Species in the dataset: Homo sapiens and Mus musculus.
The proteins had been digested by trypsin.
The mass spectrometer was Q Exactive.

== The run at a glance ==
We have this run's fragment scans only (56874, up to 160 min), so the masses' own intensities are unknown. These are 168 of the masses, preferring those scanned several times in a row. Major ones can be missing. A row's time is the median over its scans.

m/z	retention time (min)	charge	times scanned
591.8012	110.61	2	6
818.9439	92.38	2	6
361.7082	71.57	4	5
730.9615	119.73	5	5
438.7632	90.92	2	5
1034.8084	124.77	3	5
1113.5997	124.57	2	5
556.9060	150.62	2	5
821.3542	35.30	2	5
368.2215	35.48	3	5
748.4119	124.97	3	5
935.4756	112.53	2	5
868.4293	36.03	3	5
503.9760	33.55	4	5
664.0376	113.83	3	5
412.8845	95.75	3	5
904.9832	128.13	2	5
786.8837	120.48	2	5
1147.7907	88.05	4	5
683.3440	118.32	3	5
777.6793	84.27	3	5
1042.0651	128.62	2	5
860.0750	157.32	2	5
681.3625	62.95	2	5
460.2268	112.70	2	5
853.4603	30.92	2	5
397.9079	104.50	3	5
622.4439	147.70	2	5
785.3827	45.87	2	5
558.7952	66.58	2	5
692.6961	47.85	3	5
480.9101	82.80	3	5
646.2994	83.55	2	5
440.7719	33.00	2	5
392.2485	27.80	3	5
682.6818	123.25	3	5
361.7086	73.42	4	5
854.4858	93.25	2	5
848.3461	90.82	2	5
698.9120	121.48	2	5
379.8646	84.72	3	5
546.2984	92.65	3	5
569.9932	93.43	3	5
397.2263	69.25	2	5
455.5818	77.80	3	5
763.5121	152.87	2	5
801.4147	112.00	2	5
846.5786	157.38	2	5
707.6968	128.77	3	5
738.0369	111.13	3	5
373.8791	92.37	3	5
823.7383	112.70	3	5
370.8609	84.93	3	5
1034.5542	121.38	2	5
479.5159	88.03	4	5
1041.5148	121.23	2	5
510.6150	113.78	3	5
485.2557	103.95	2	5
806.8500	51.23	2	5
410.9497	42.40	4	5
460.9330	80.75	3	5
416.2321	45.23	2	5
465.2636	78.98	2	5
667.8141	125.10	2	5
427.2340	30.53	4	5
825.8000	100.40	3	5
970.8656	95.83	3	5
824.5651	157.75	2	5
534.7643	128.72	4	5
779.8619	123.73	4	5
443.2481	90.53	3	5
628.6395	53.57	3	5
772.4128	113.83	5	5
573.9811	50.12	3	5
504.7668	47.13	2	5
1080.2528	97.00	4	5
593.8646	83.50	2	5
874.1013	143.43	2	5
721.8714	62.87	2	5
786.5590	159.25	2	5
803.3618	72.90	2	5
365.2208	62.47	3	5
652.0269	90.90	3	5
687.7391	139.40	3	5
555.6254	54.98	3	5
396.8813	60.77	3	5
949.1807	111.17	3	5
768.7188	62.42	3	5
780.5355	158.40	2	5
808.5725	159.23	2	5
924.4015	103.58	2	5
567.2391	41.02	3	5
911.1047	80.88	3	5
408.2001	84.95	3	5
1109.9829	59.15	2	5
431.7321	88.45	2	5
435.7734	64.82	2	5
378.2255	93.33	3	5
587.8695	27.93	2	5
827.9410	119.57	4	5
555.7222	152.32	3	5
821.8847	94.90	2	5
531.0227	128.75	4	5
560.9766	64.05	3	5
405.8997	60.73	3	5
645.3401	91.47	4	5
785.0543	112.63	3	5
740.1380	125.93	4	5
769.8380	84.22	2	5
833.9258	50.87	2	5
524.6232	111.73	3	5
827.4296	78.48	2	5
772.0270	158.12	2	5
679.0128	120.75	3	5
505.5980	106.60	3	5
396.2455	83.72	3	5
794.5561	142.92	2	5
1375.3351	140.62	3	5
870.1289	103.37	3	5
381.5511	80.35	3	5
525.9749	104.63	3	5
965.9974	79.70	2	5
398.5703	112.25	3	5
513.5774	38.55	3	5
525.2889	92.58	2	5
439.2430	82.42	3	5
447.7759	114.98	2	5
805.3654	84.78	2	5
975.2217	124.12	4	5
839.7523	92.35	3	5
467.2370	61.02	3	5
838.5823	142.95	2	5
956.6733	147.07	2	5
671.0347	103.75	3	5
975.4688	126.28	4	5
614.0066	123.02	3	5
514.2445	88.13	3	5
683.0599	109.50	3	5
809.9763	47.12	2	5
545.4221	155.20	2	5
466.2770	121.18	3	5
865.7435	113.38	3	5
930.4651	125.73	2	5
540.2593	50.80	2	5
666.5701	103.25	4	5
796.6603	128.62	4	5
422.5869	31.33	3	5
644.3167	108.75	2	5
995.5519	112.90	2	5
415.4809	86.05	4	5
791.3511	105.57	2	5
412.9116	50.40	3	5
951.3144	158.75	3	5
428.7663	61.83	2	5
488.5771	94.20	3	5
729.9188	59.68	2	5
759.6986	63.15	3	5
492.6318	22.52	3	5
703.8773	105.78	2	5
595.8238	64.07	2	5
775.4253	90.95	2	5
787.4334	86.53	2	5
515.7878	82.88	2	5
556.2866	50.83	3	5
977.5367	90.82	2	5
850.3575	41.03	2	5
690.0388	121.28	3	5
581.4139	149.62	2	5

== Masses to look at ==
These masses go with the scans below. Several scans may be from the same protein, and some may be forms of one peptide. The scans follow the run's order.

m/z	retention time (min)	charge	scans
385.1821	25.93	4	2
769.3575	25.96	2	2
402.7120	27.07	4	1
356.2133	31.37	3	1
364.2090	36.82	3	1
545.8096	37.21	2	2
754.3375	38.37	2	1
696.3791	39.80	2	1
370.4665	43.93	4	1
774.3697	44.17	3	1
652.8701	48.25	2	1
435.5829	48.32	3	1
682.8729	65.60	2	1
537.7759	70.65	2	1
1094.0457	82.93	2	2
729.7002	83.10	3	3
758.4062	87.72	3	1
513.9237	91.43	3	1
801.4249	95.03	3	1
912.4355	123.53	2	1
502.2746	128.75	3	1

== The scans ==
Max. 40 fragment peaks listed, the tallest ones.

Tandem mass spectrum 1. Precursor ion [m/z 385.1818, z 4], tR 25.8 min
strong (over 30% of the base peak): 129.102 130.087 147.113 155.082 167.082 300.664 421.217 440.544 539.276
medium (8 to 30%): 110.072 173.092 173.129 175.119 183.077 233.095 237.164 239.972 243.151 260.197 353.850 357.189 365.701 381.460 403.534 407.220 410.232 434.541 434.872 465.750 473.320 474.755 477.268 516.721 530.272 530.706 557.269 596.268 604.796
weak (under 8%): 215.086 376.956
Fragment matches:
129.102 → y1-H2O
539.276 → y8++
147.113 → y1
130.087 → y1-NH3
183.077 → b2-H2O
110.072 → imm H
410.232 → y6++
173.092 → a2
474.755 → y7++
604.796 → y9++
530.272 → y8-H2O++
260.197 → y2
465.750 → y7-H2O++
403.534 → y9+++
Candidates:
1) EAEMEEHREHIK: near certain, 99%

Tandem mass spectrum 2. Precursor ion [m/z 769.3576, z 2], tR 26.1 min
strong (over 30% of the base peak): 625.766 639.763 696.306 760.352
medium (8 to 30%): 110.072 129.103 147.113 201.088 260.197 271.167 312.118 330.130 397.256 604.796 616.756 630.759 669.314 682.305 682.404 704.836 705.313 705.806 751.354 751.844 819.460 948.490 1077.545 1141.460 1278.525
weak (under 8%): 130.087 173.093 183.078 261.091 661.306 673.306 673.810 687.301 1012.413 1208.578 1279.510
The same neutral mass as scan 1, in a different charge state and at about the same time. Recurring here: scan 1's y1, y2 and y9++.
Fragment matches:
760.352 → parent-H2O++
639.763 → b10++
696.306 → b11++
630.759 → b10-H2O++
819.460 → y6
604.796 → y9++
330.130 → b3
260.197 → y2
1278.525 → b10
397.256 → y3
704.836 → y11++
147.113 → y1
1077.545 → y8
110.072 → imm H
669.314 → y10++
682.404 → y5
1141.460 → b9
312.118 → b3-H2O
201.088 → b2
129.103 → y1-H2O
1208.578 → y9
687.301 → b11-H2O++
183.078 → b2-H2O
173.093 → a2
261.091 → internal EM
130.087 → y1-NH3
1012.413 → b8
Candidates:
1) EAEMEEHREHIK: near certain, 99%

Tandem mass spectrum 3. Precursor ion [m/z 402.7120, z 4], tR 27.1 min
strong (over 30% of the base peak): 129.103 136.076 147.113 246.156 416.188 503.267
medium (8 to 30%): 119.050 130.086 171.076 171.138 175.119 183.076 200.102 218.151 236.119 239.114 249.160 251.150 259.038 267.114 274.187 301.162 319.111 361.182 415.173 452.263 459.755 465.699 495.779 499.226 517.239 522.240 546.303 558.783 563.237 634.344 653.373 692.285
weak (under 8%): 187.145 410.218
Fragment matches:
129.103 → y1-H2O
416.188 → b4
147.113 → y1
130.086 → y1-NH3
218.151 → y2
301.162 → b3
495.779 → y9++
452.263 → y8++
546.303 → y10++
653.373 → y6
517.239 → b5
499.226 → b5-H2O
Candidates:
1) RGSN[Deamidated]TTSHLHQAVAK: near certain, 98%

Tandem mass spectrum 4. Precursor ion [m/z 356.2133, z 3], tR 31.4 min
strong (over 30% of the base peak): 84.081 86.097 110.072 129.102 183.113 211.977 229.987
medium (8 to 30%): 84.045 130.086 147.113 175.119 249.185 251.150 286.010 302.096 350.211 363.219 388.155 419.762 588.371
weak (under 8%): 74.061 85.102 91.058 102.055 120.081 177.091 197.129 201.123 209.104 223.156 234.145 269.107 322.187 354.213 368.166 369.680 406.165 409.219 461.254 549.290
Fragment matches:
86.097 → imm L/I
84.081 → imm K-NH3
129.102 → y1-H2O
110.072 → imm H
363.219 → y6++
84.045 → imm E-H2O
147.113 → y1
350.211 → parent-H2O+++
130.086 → y1-NH3
419.762 → y7++
588.371 → y5
102.055 → a1
322.187 → internal LHA
354.213 → y6-H2O++
461.254 → b4-H2O
201.123 → a2
74.061 → y1++
Candidates:
1) EVLHALKEK: near certain, 99%

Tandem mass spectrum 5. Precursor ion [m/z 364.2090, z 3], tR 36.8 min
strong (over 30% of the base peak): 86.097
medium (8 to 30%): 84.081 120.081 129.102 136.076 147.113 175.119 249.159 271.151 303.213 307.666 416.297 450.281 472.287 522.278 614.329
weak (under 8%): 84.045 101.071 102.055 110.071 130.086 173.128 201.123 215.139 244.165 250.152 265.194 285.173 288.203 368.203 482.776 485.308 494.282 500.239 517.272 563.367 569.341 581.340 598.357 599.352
Fragment matches:
86.097 → imm L/I
472.287 → y4
522.278 → b6
175.119 → y1
271.151 → b3
494.282 → a6
285.173 → y5++
569.341 → y5
201.123 → internal IS
368.203 → b4
173.128 → internal IS-CO
Candidates:
1) RGGPPGPPISR: near certain, 99%

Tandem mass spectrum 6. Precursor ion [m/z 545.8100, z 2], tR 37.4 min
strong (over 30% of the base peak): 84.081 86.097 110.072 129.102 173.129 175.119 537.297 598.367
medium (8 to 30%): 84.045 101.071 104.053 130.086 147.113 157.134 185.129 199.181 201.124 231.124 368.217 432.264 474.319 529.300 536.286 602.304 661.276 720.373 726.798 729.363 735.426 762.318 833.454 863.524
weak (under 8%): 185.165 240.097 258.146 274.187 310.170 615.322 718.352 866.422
Fragment matches:
86.097 → imm L/I
537.297 → parent-NH3++
175.119 → y1
602.304 → b7-NH3
310.170 → b7++
Candidates:
1) RGGPPGPPISR: toss-up, 60%
2) none of these: toss-up, 40%

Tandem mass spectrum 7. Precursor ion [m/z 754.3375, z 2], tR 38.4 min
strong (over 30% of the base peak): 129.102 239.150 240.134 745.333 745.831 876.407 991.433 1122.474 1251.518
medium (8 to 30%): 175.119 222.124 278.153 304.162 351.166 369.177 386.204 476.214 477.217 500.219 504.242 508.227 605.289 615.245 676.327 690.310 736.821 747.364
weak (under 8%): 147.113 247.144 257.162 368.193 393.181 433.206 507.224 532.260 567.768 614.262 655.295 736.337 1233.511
Fragment matches:
745.831 → parent-NH3++
745.333 → parent-H2O++
1251.518 → y11
239.150 → b2-H2O
240.134 → b2-NH3
1122.474 → y10
991.433 → y9
876.407 → y8
747.364 → y7
676.327 → y6
605.289 → y5
304.162 → y2
175.119 → y1
369.177 → b3-NH3
690.310 → y12++
386.204 → b3
615.245 → b5-NH3
504.242 → y4
500.219 → b4-NH3
1233.511 → y11-H2O
614.262 → b5-H2O
433.206 → y3
257.162 → b2
368.193 → b3-H2O
Candidates:
1) QKEMDEAATAEER: near certain, 99%

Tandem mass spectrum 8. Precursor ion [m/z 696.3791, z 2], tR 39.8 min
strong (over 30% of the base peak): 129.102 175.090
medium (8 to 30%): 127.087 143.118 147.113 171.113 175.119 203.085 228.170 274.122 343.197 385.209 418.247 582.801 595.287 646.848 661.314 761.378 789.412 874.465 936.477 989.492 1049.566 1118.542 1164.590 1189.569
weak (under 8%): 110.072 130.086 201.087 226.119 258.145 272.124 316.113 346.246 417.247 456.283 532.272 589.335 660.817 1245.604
Fragment matches:
129.102 → y1-H2O
1164.590 → y9
936.477 → y7
646.848 → y10++
343.197 → b3
147.113 → y1
582.801 → y9++
661.314 → y5
789.412 → y6
228.170 → b2
1049.566 → y8
130.086 → y1-NH3
258.145 → y2-NH3
532.272 → y4
456.283 → b4
Candidates:
1) VKDIFKEEQQK: near certain, 99%

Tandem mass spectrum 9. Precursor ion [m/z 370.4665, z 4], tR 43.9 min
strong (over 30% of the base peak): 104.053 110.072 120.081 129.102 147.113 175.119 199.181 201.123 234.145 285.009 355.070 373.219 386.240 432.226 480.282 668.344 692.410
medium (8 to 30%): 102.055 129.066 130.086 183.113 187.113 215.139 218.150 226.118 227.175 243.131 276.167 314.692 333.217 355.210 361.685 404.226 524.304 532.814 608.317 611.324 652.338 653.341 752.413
Fragment matches:
373.219 → y3
175.119 → y1
532.814 → y9++
276.167 → y2
187.113 → y3++
355.210 → y3-H2O
524.304 → y9-NH3++
Candidates:
1) ANKTPLRPLDPTR: very likely, 90%

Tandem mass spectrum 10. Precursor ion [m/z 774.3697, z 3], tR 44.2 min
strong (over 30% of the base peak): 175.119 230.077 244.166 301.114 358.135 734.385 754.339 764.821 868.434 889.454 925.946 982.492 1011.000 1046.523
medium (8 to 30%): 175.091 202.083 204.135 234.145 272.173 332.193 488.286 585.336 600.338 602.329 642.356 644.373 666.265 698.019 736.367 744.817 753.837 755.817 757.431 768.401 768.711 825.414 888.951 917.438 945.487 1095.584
Fragment matches:
230.077 → b2
1011.000 → y19++
925.946 → y17++
301.114 → b3
358.135 → b4
1046.523 → y20++
868.434 → y16++
982.492 → y18++
642.356 → y7
202.083 → a2
585.336 → y6
917.438 → y9-NH3
332.193 → y3
204.135 → y2
488.286 → y5
698.019 → y20+++
Candidates:
1) NDAGIDSTNNKKEEYGPGVQGK: very likely, 90%

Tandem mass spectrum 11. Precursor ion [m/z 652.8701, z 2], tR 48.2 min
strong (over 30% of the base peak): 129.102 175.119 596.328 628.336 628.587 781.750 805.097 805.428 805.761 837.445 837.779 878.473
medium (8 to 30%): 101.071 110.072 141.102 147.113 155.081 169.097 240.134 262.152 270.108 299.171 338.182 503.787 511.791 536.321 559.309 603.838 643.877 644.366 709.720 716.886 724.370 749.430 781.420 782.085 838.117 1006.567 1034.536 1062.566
Fragment matches:
878.473 → y7
596.328 → y10++
175.119 → y1
101.071 → imm Q
749.430 → y6
1006.567 → y8
503.787 → y8++
536.321 → y4
338.182 → y2
299.171 → b3
Candidates:
1) IGQKENVVVYR: near certain, 99%

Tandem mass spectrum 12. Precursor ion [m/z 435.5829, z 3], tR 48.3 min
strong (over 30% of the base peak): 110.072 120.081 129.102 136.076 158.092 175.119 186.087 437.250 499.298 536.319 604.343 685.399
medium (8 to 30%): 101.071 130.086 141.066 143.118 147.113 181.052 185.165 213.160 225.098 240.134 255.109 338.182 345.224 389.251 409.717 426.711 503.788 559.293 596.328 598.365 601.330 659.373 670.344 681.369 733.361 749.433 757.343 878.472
The same neutral mass as scan 11, in a different charge state and at about the same time. Recurring here: that scan's y1, y2, y4, y6, y7, y8++ and y10++.
Fragment matches:
175.119 → y1
437.250 → y3
158.092 → y1-NH3
536.319 → y4
136.076 → imm Y
878.472 → y7
338.182 → y2
596.328 → y10++
101.071 → imm Q
749.433 → y6
503.788 → y8++
143.118 → a2
Candidates:
1) IGQKENVVVYR: near certain, 99%

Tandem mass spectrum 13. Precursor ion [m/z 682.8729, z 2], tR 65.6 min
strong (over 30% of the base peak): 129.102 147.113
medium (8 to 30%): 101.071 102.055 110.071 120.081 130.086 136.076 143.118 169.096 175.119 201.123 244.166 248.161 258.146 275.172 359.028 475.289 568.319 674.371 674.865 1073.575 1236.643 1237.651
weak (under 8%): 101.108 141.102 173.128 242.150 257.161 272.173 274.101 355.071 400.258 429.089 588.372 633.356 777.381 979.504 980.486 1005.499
Fragment matches:
129.102 → y1-H2O
147.113 → y1
136.076 → imm Y
101.071 → imm Q
130.086 → y1-NH3
1237.651 → y10 13C
475.289 → y4
258.146 → y2-NH3
1073.575 → y9
1236.643 → y10
275.172 → y2
102.055 → imm E
674.371 → parent-NH3++
101.108 → a1
257.161 → y2-H2O
777.381 → b6
588.372 → y5
Candidates:
1) KYEEQVLSLQK: near certain, 99%

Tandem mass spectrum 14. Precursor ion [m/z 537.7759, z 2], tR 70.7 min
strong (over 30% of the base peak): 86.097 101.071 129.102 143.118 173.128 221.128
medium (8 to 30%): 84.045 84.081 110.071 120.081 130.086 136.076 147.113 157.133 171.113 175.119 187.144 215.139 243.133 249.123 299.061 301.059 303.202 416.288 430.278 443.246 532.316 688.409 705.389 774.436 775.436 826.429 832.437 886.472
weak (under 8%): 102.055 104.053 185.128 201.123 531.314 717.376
Fragment matches:
86.097 → imm L/I
221.128 → a2
101.071 → imm Q
129.102 → y1-H2O
147.113 → y1
120.081 → imm F
84.081 → imm K-NH3
826.429 → y7
84.045 → imm Q-NH3
136.076 → imm Y
130.086 → y1-NH3
249.123 → b2
Candidates:
1) TFSTQYSLK: very likely, 90%
Looks chimeric with: GLQSGVDIGVK, charge 2, m/z 536.80; its peaks: b2 171.113, y3 303.202, y4 416.288, y5 531.314, y8 774.436

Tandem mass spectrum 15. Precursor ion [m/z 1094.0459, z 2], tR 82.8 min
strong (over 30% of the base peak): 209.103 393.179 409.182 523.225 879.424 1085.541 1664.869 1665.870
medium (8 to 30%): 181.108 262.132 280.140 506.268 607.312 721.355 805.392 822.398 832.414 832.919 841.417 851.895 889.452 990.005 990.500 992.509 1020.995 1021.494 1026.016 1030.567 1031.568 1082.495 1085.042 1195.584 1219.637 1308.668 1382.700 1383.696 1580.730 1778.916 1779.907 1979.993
Fragment matches:
523.225 → b5
209.103 → b2
1665.870 → y15 13C
1085.541 → parent-NH3++
393.179 → y3
1664.869 → y15
409.182 → b4
879.424 → y8
990.500 → y18++ 13C
1021.494 → b19++ 13C
1308.668 → b12
262.132 → b3-H2O
280.140 → b3
992.509 → y9
832.919 → b16-H2O++ 13C
1195.584 → b11
1020.995 → b19++
1779.907 → y16 13C
181.108 → a2
1383.696 → y12 13C
1085.042 → parent-H2O++
1382.700 → y12
805.392 → b8
832.414 → b16-H2O++
841.417 → b16++
1219.637 → y11
607.312 → y5
721.355 → y6
990.005 → y18++
506.268 → y4
889.452 → b17-NH3++
1778.916 → y16
1082.495 → b10
822.398 → y7
Candidates:
1) HAAENPGKYNILGTNTIMDK: near certain, 99%

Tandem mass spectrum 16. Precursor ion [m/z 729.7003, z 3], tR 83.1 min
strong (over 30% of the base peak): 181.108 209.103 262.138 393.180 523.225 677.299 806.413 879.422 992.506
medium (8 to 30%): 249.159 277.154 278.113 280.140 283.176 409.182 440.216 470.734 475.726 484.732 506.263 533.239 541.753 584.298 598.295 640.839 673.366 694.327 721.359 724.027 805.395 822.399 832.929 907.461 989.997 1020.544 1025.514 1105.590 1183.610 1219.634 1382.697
Same neutral mass as scan 15, in a different charge state and at about the same time. The peaks in common include scan 15's y4, y6, y7, y8, y9, y11, y12 and y18++.
Fragment matches:
209.103 → b2
992.506 → y9
879.422 → y8
523.225 → b5
677.299 → b7
393.180 → y3
181.108 → a2
262.138 → y2
1219.634 → y11
541.753 → b10++
1382.697 → y12
832.929 → y15++
283.176 → internal PGK
409.182 → b4
598.295 → b11++
1105.590 → y10
484.732 → b9++
673.366 → internal PGKYNI
805.395 → b8
278.113 → internal YN
989.997 → y18++
280.140 → b3
440.216 → y8++
475.726 → b9-H2O++
822.399 → y7
721.359 → y6
533.239 → b10-NH3++
506.263 → y4
1025.514 → y19++
724.027 → parent-NH3+++
Candidates:
1) HAAENPGKYNILGTNTIMDK: near certain, 99%
Looks chimeric with: YLYLTPQDYKR, charge 2, m/z 730.38; its peaks: b2 277.154, y6 806.413, y7 907.461, y8 1020.544, y9 1183.610

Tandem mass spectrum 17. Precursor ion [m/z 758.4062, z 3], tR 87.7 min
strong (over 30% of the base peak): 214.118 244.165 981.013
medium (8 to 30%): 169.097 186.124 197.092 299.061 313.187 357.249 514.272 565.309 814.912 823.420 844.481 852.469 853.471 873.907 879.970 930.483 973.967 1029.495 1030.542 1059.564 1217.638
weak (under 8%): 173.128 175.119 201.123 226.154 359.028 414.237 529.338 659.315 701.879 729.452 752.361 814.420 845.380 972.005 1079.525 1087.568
Fragment matches:
214.118 → b2
244.165 → y2
981.013 → y20++
930.483 → y19++
1030.542 → y21++
186.124 → a2
313.187 → b3
197.092 → b2-NH3
1217.638 → y13
879.970 → y18++
814.912 → y17-NH3++
823.420 → y17++
1059.564 → y11
357.249 → y3
844.481 → y8
201.123 → internal VT
529.338 → y5
226.154 → y2-H2O
414.237 → b4
729.452 → y7
173.128 → internal VT-CO
701.879 → y15++
814.420 → y17-H2O++
1087.568 → y22++
972.005 → y20-H2O++
Candidates:
1) VNVTTLQDGKGTGSADSIATLPK: near certain, 99%

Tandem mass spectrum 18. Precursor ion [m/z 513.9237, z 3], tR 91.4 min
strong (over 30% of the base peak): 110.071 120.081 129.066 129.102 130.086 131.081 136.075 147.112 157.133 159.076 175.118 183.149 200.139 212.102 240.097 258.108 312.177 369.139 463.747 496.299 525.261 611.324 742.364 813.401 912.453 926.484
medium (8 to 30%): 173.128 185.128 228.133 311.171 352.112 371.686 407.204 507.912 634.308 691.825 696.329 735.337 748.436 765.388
Fragment matches:
240.097 → b2-H2O
813.401 → y7
742.364 → y6
129.066 → internal AG
110.071 → imm H
175.118 → y1
611.324 → y5
926.484 → y8
312.177 → y2
496.299 → y4
258.108 → b2
463.747 → y8++
157.133 → internal LA-CO
369.139 → b3-H2O
185.128 → internal LA
228.133 → internal AGV
371.686 → y6++
407.204 → y7++
Candidates:
1) EQEAGVLAMDALHR: near certain, 99%

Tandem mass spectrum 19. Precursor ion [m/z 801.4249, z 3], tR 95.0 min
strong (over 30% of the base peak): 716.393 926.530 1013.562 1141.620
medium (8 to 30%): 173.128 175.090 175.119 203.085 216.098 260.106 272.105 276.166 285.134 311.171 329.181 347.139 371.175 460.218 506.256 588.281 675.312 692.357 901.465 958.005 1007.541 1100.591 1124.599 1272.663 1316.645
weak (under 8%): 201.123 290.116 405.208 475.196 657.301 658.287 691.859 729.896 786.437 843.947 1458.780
Fragment matches:
958.005 → y17++
1007.541 → y18++
1100.591 → y20++
901.465 → y16++
175.090 → a2
272.105 → b3-H2O
371.175 → b4-H2O
203.085 → b2
729.896 → y13++
1458.780 → y13
290.116 → b3
843.947 → y15++
786.437 → y14++
Candidates:
1) MASVVIDDLPKEGEKQDLSSIK: very likely, 90%
Looks chimeric with: LSQMQSPIPLTETR, charge 2, m/z 800.92; its peaks: y1 175.119, b2 201.123, y2 276.166, b3 329.181, y3 405.208, y4 506.256, b5 588.281, b6 675.312, y6 716.393, y8 926.530, y9 1013.562, y10 1141.620, y11 1272.663

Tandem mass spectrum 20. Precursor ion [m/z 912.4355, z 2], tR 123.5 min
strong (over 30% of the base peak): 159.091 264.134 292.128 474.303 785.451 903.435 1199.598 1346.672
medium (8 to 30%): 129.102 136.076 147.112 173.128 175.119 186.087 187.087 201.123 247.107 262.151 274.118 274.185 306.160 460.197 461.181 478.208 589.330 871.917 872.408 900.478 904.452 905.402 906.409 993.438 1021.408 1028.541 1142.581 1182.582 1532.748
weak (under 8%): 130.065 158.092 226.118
Fragment matches:
785.451 → y7
1199.598 → y11
159.091 → imm W
1346.672 → y12
903.435 → parent-H2O++
264.134 → a2
292.128 → b2
474.303 → y4
478.208 → b3
175.119 → y1
461.181 → b3-NH3
900.478 → y8
1532.748 → y13
136.076 → imm Y
274.118 → b2-H2O
1142.581 → y10
589.330 → y5
1028.541 → y9
1182.582 → y11-NH3
201.123 → internal TV
274.185 → y2
1021.408 → b8-H2O
173.128 → internal TV-CO
460.197 → b3-H2O
158.092 → y1-NH3
Candidates:
1) QYWFGNQDPVDTVVR: near certain, 99%

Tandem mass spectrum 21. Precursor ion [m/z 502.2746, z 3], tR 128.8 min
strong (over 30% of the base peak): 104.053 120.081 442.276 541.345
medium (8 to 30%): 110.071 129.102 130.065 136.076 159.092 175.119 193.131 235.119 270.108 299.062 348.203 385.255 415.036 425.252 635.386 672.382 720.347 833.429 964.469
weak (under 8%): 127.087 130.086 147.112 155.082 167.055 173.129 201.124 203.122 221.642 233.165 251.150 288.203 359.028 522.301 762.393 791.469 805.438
Fragment matches:
442.276 → y4
541.345 → y5
104.053 → imm M
175.119 → y1
833.429 → b7
385.255 → y3
110.071 → imm H
964.469 → b8
235.119 → internal PH
159.092 → imm W
193.131 → y3++
672.382 → y6
425.252 → y4-NH3
348.203 → b3
720.347 → internal PHLWDA
288.203 → y2
805.438 → a7
127.087 → internal GP-CO
155.082 → internal GP
251.150 → internal HL
221.642 → y4++
762.393 → b6
Candidates:
1) LPHLWDAMVGPLR: near certain, 99%

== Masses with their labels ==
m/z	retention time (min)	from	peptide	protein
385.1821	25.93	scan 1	EAEMEEHREHIK	EIF4G1
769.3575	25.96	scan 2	EAEMEEHREHIK	EIF4G1
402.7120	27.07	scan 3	RGSN[Deamidated]TTSHLHQAVAK	UQCRC2
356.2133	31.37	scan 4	EVLHALKEK	MAIP1
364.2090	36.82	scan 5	RGGPPGPPISR	EIF4G1
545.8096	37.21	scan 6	RGGPPGPPISR (uncertain)	EIF4G1, if the peptide is right
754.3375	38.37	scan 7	QKEMDEAATAEER	EIF4G1
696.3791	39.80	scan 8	VKDIFKEEQQK	GPAT3
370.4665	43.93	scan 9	ANKTPLRPLDPTR	EIF4G1
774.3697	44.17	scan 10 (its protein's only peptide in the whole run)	NDAGIDSTNNKKEEYGPGVQGK	POC5 (rests on one peptide)
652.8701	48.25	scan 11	IGQKENVVVYR	ERCC6L
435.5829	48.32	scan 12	IGQKENVVVYR	ERCC6L
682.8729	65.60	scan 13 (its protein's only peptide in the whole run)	KYEEQVLSLQK	CEP152 (rests on one peptide)
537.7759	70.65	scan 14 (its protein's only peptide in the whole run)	TFSTQYSLK	MTF1 (rests on one peptide)
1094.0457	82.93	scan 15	HAAENPGKYNILGTNTIMDK	HNRNPU
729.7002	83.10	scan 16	HAAENPGKYNILGTNTIMDK	HNRNPU
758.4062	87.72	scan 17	VNVTTLQDGKGTGSADSIATLPK	ERCC6L
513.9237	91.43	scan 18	EQEAGVLAMDALHR	BTAF1
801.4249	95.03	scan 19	MASVVIDDLPKEGEKQDLSSIK	ERCC6L
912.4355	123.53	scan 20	QYWFGNQDPVDTVVR	ZFYVE1
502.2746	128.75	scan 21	LPHLWDAMVGPLR	BTAF1

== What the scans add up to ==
- Scans 1, 2, 5, 7 and 9: 4 peptides of Eukaryotic translation initiation factor 4 gamma 1 (EIF4G1, Q04637). These scans cover residues 644-656, 865-877, 1008-1019 and 1032-1042 of its 1599 residues. Scan 6 may belong here too.
- Scans 11, 12, 17 and 19: 3 peptides of DNA excision repair protein ERCC-6-like (ERCC6L, Q2NKX8). These scans cover residues 573-583 and 772-816 of its 1250 residues.
- Scans 18 and 21: 2 peptides of TATA-binding protein-associated factor 172 (BTAF1, O14981). These scans cover residues 1046-1058 and 1481-1494 of its 1849 residues.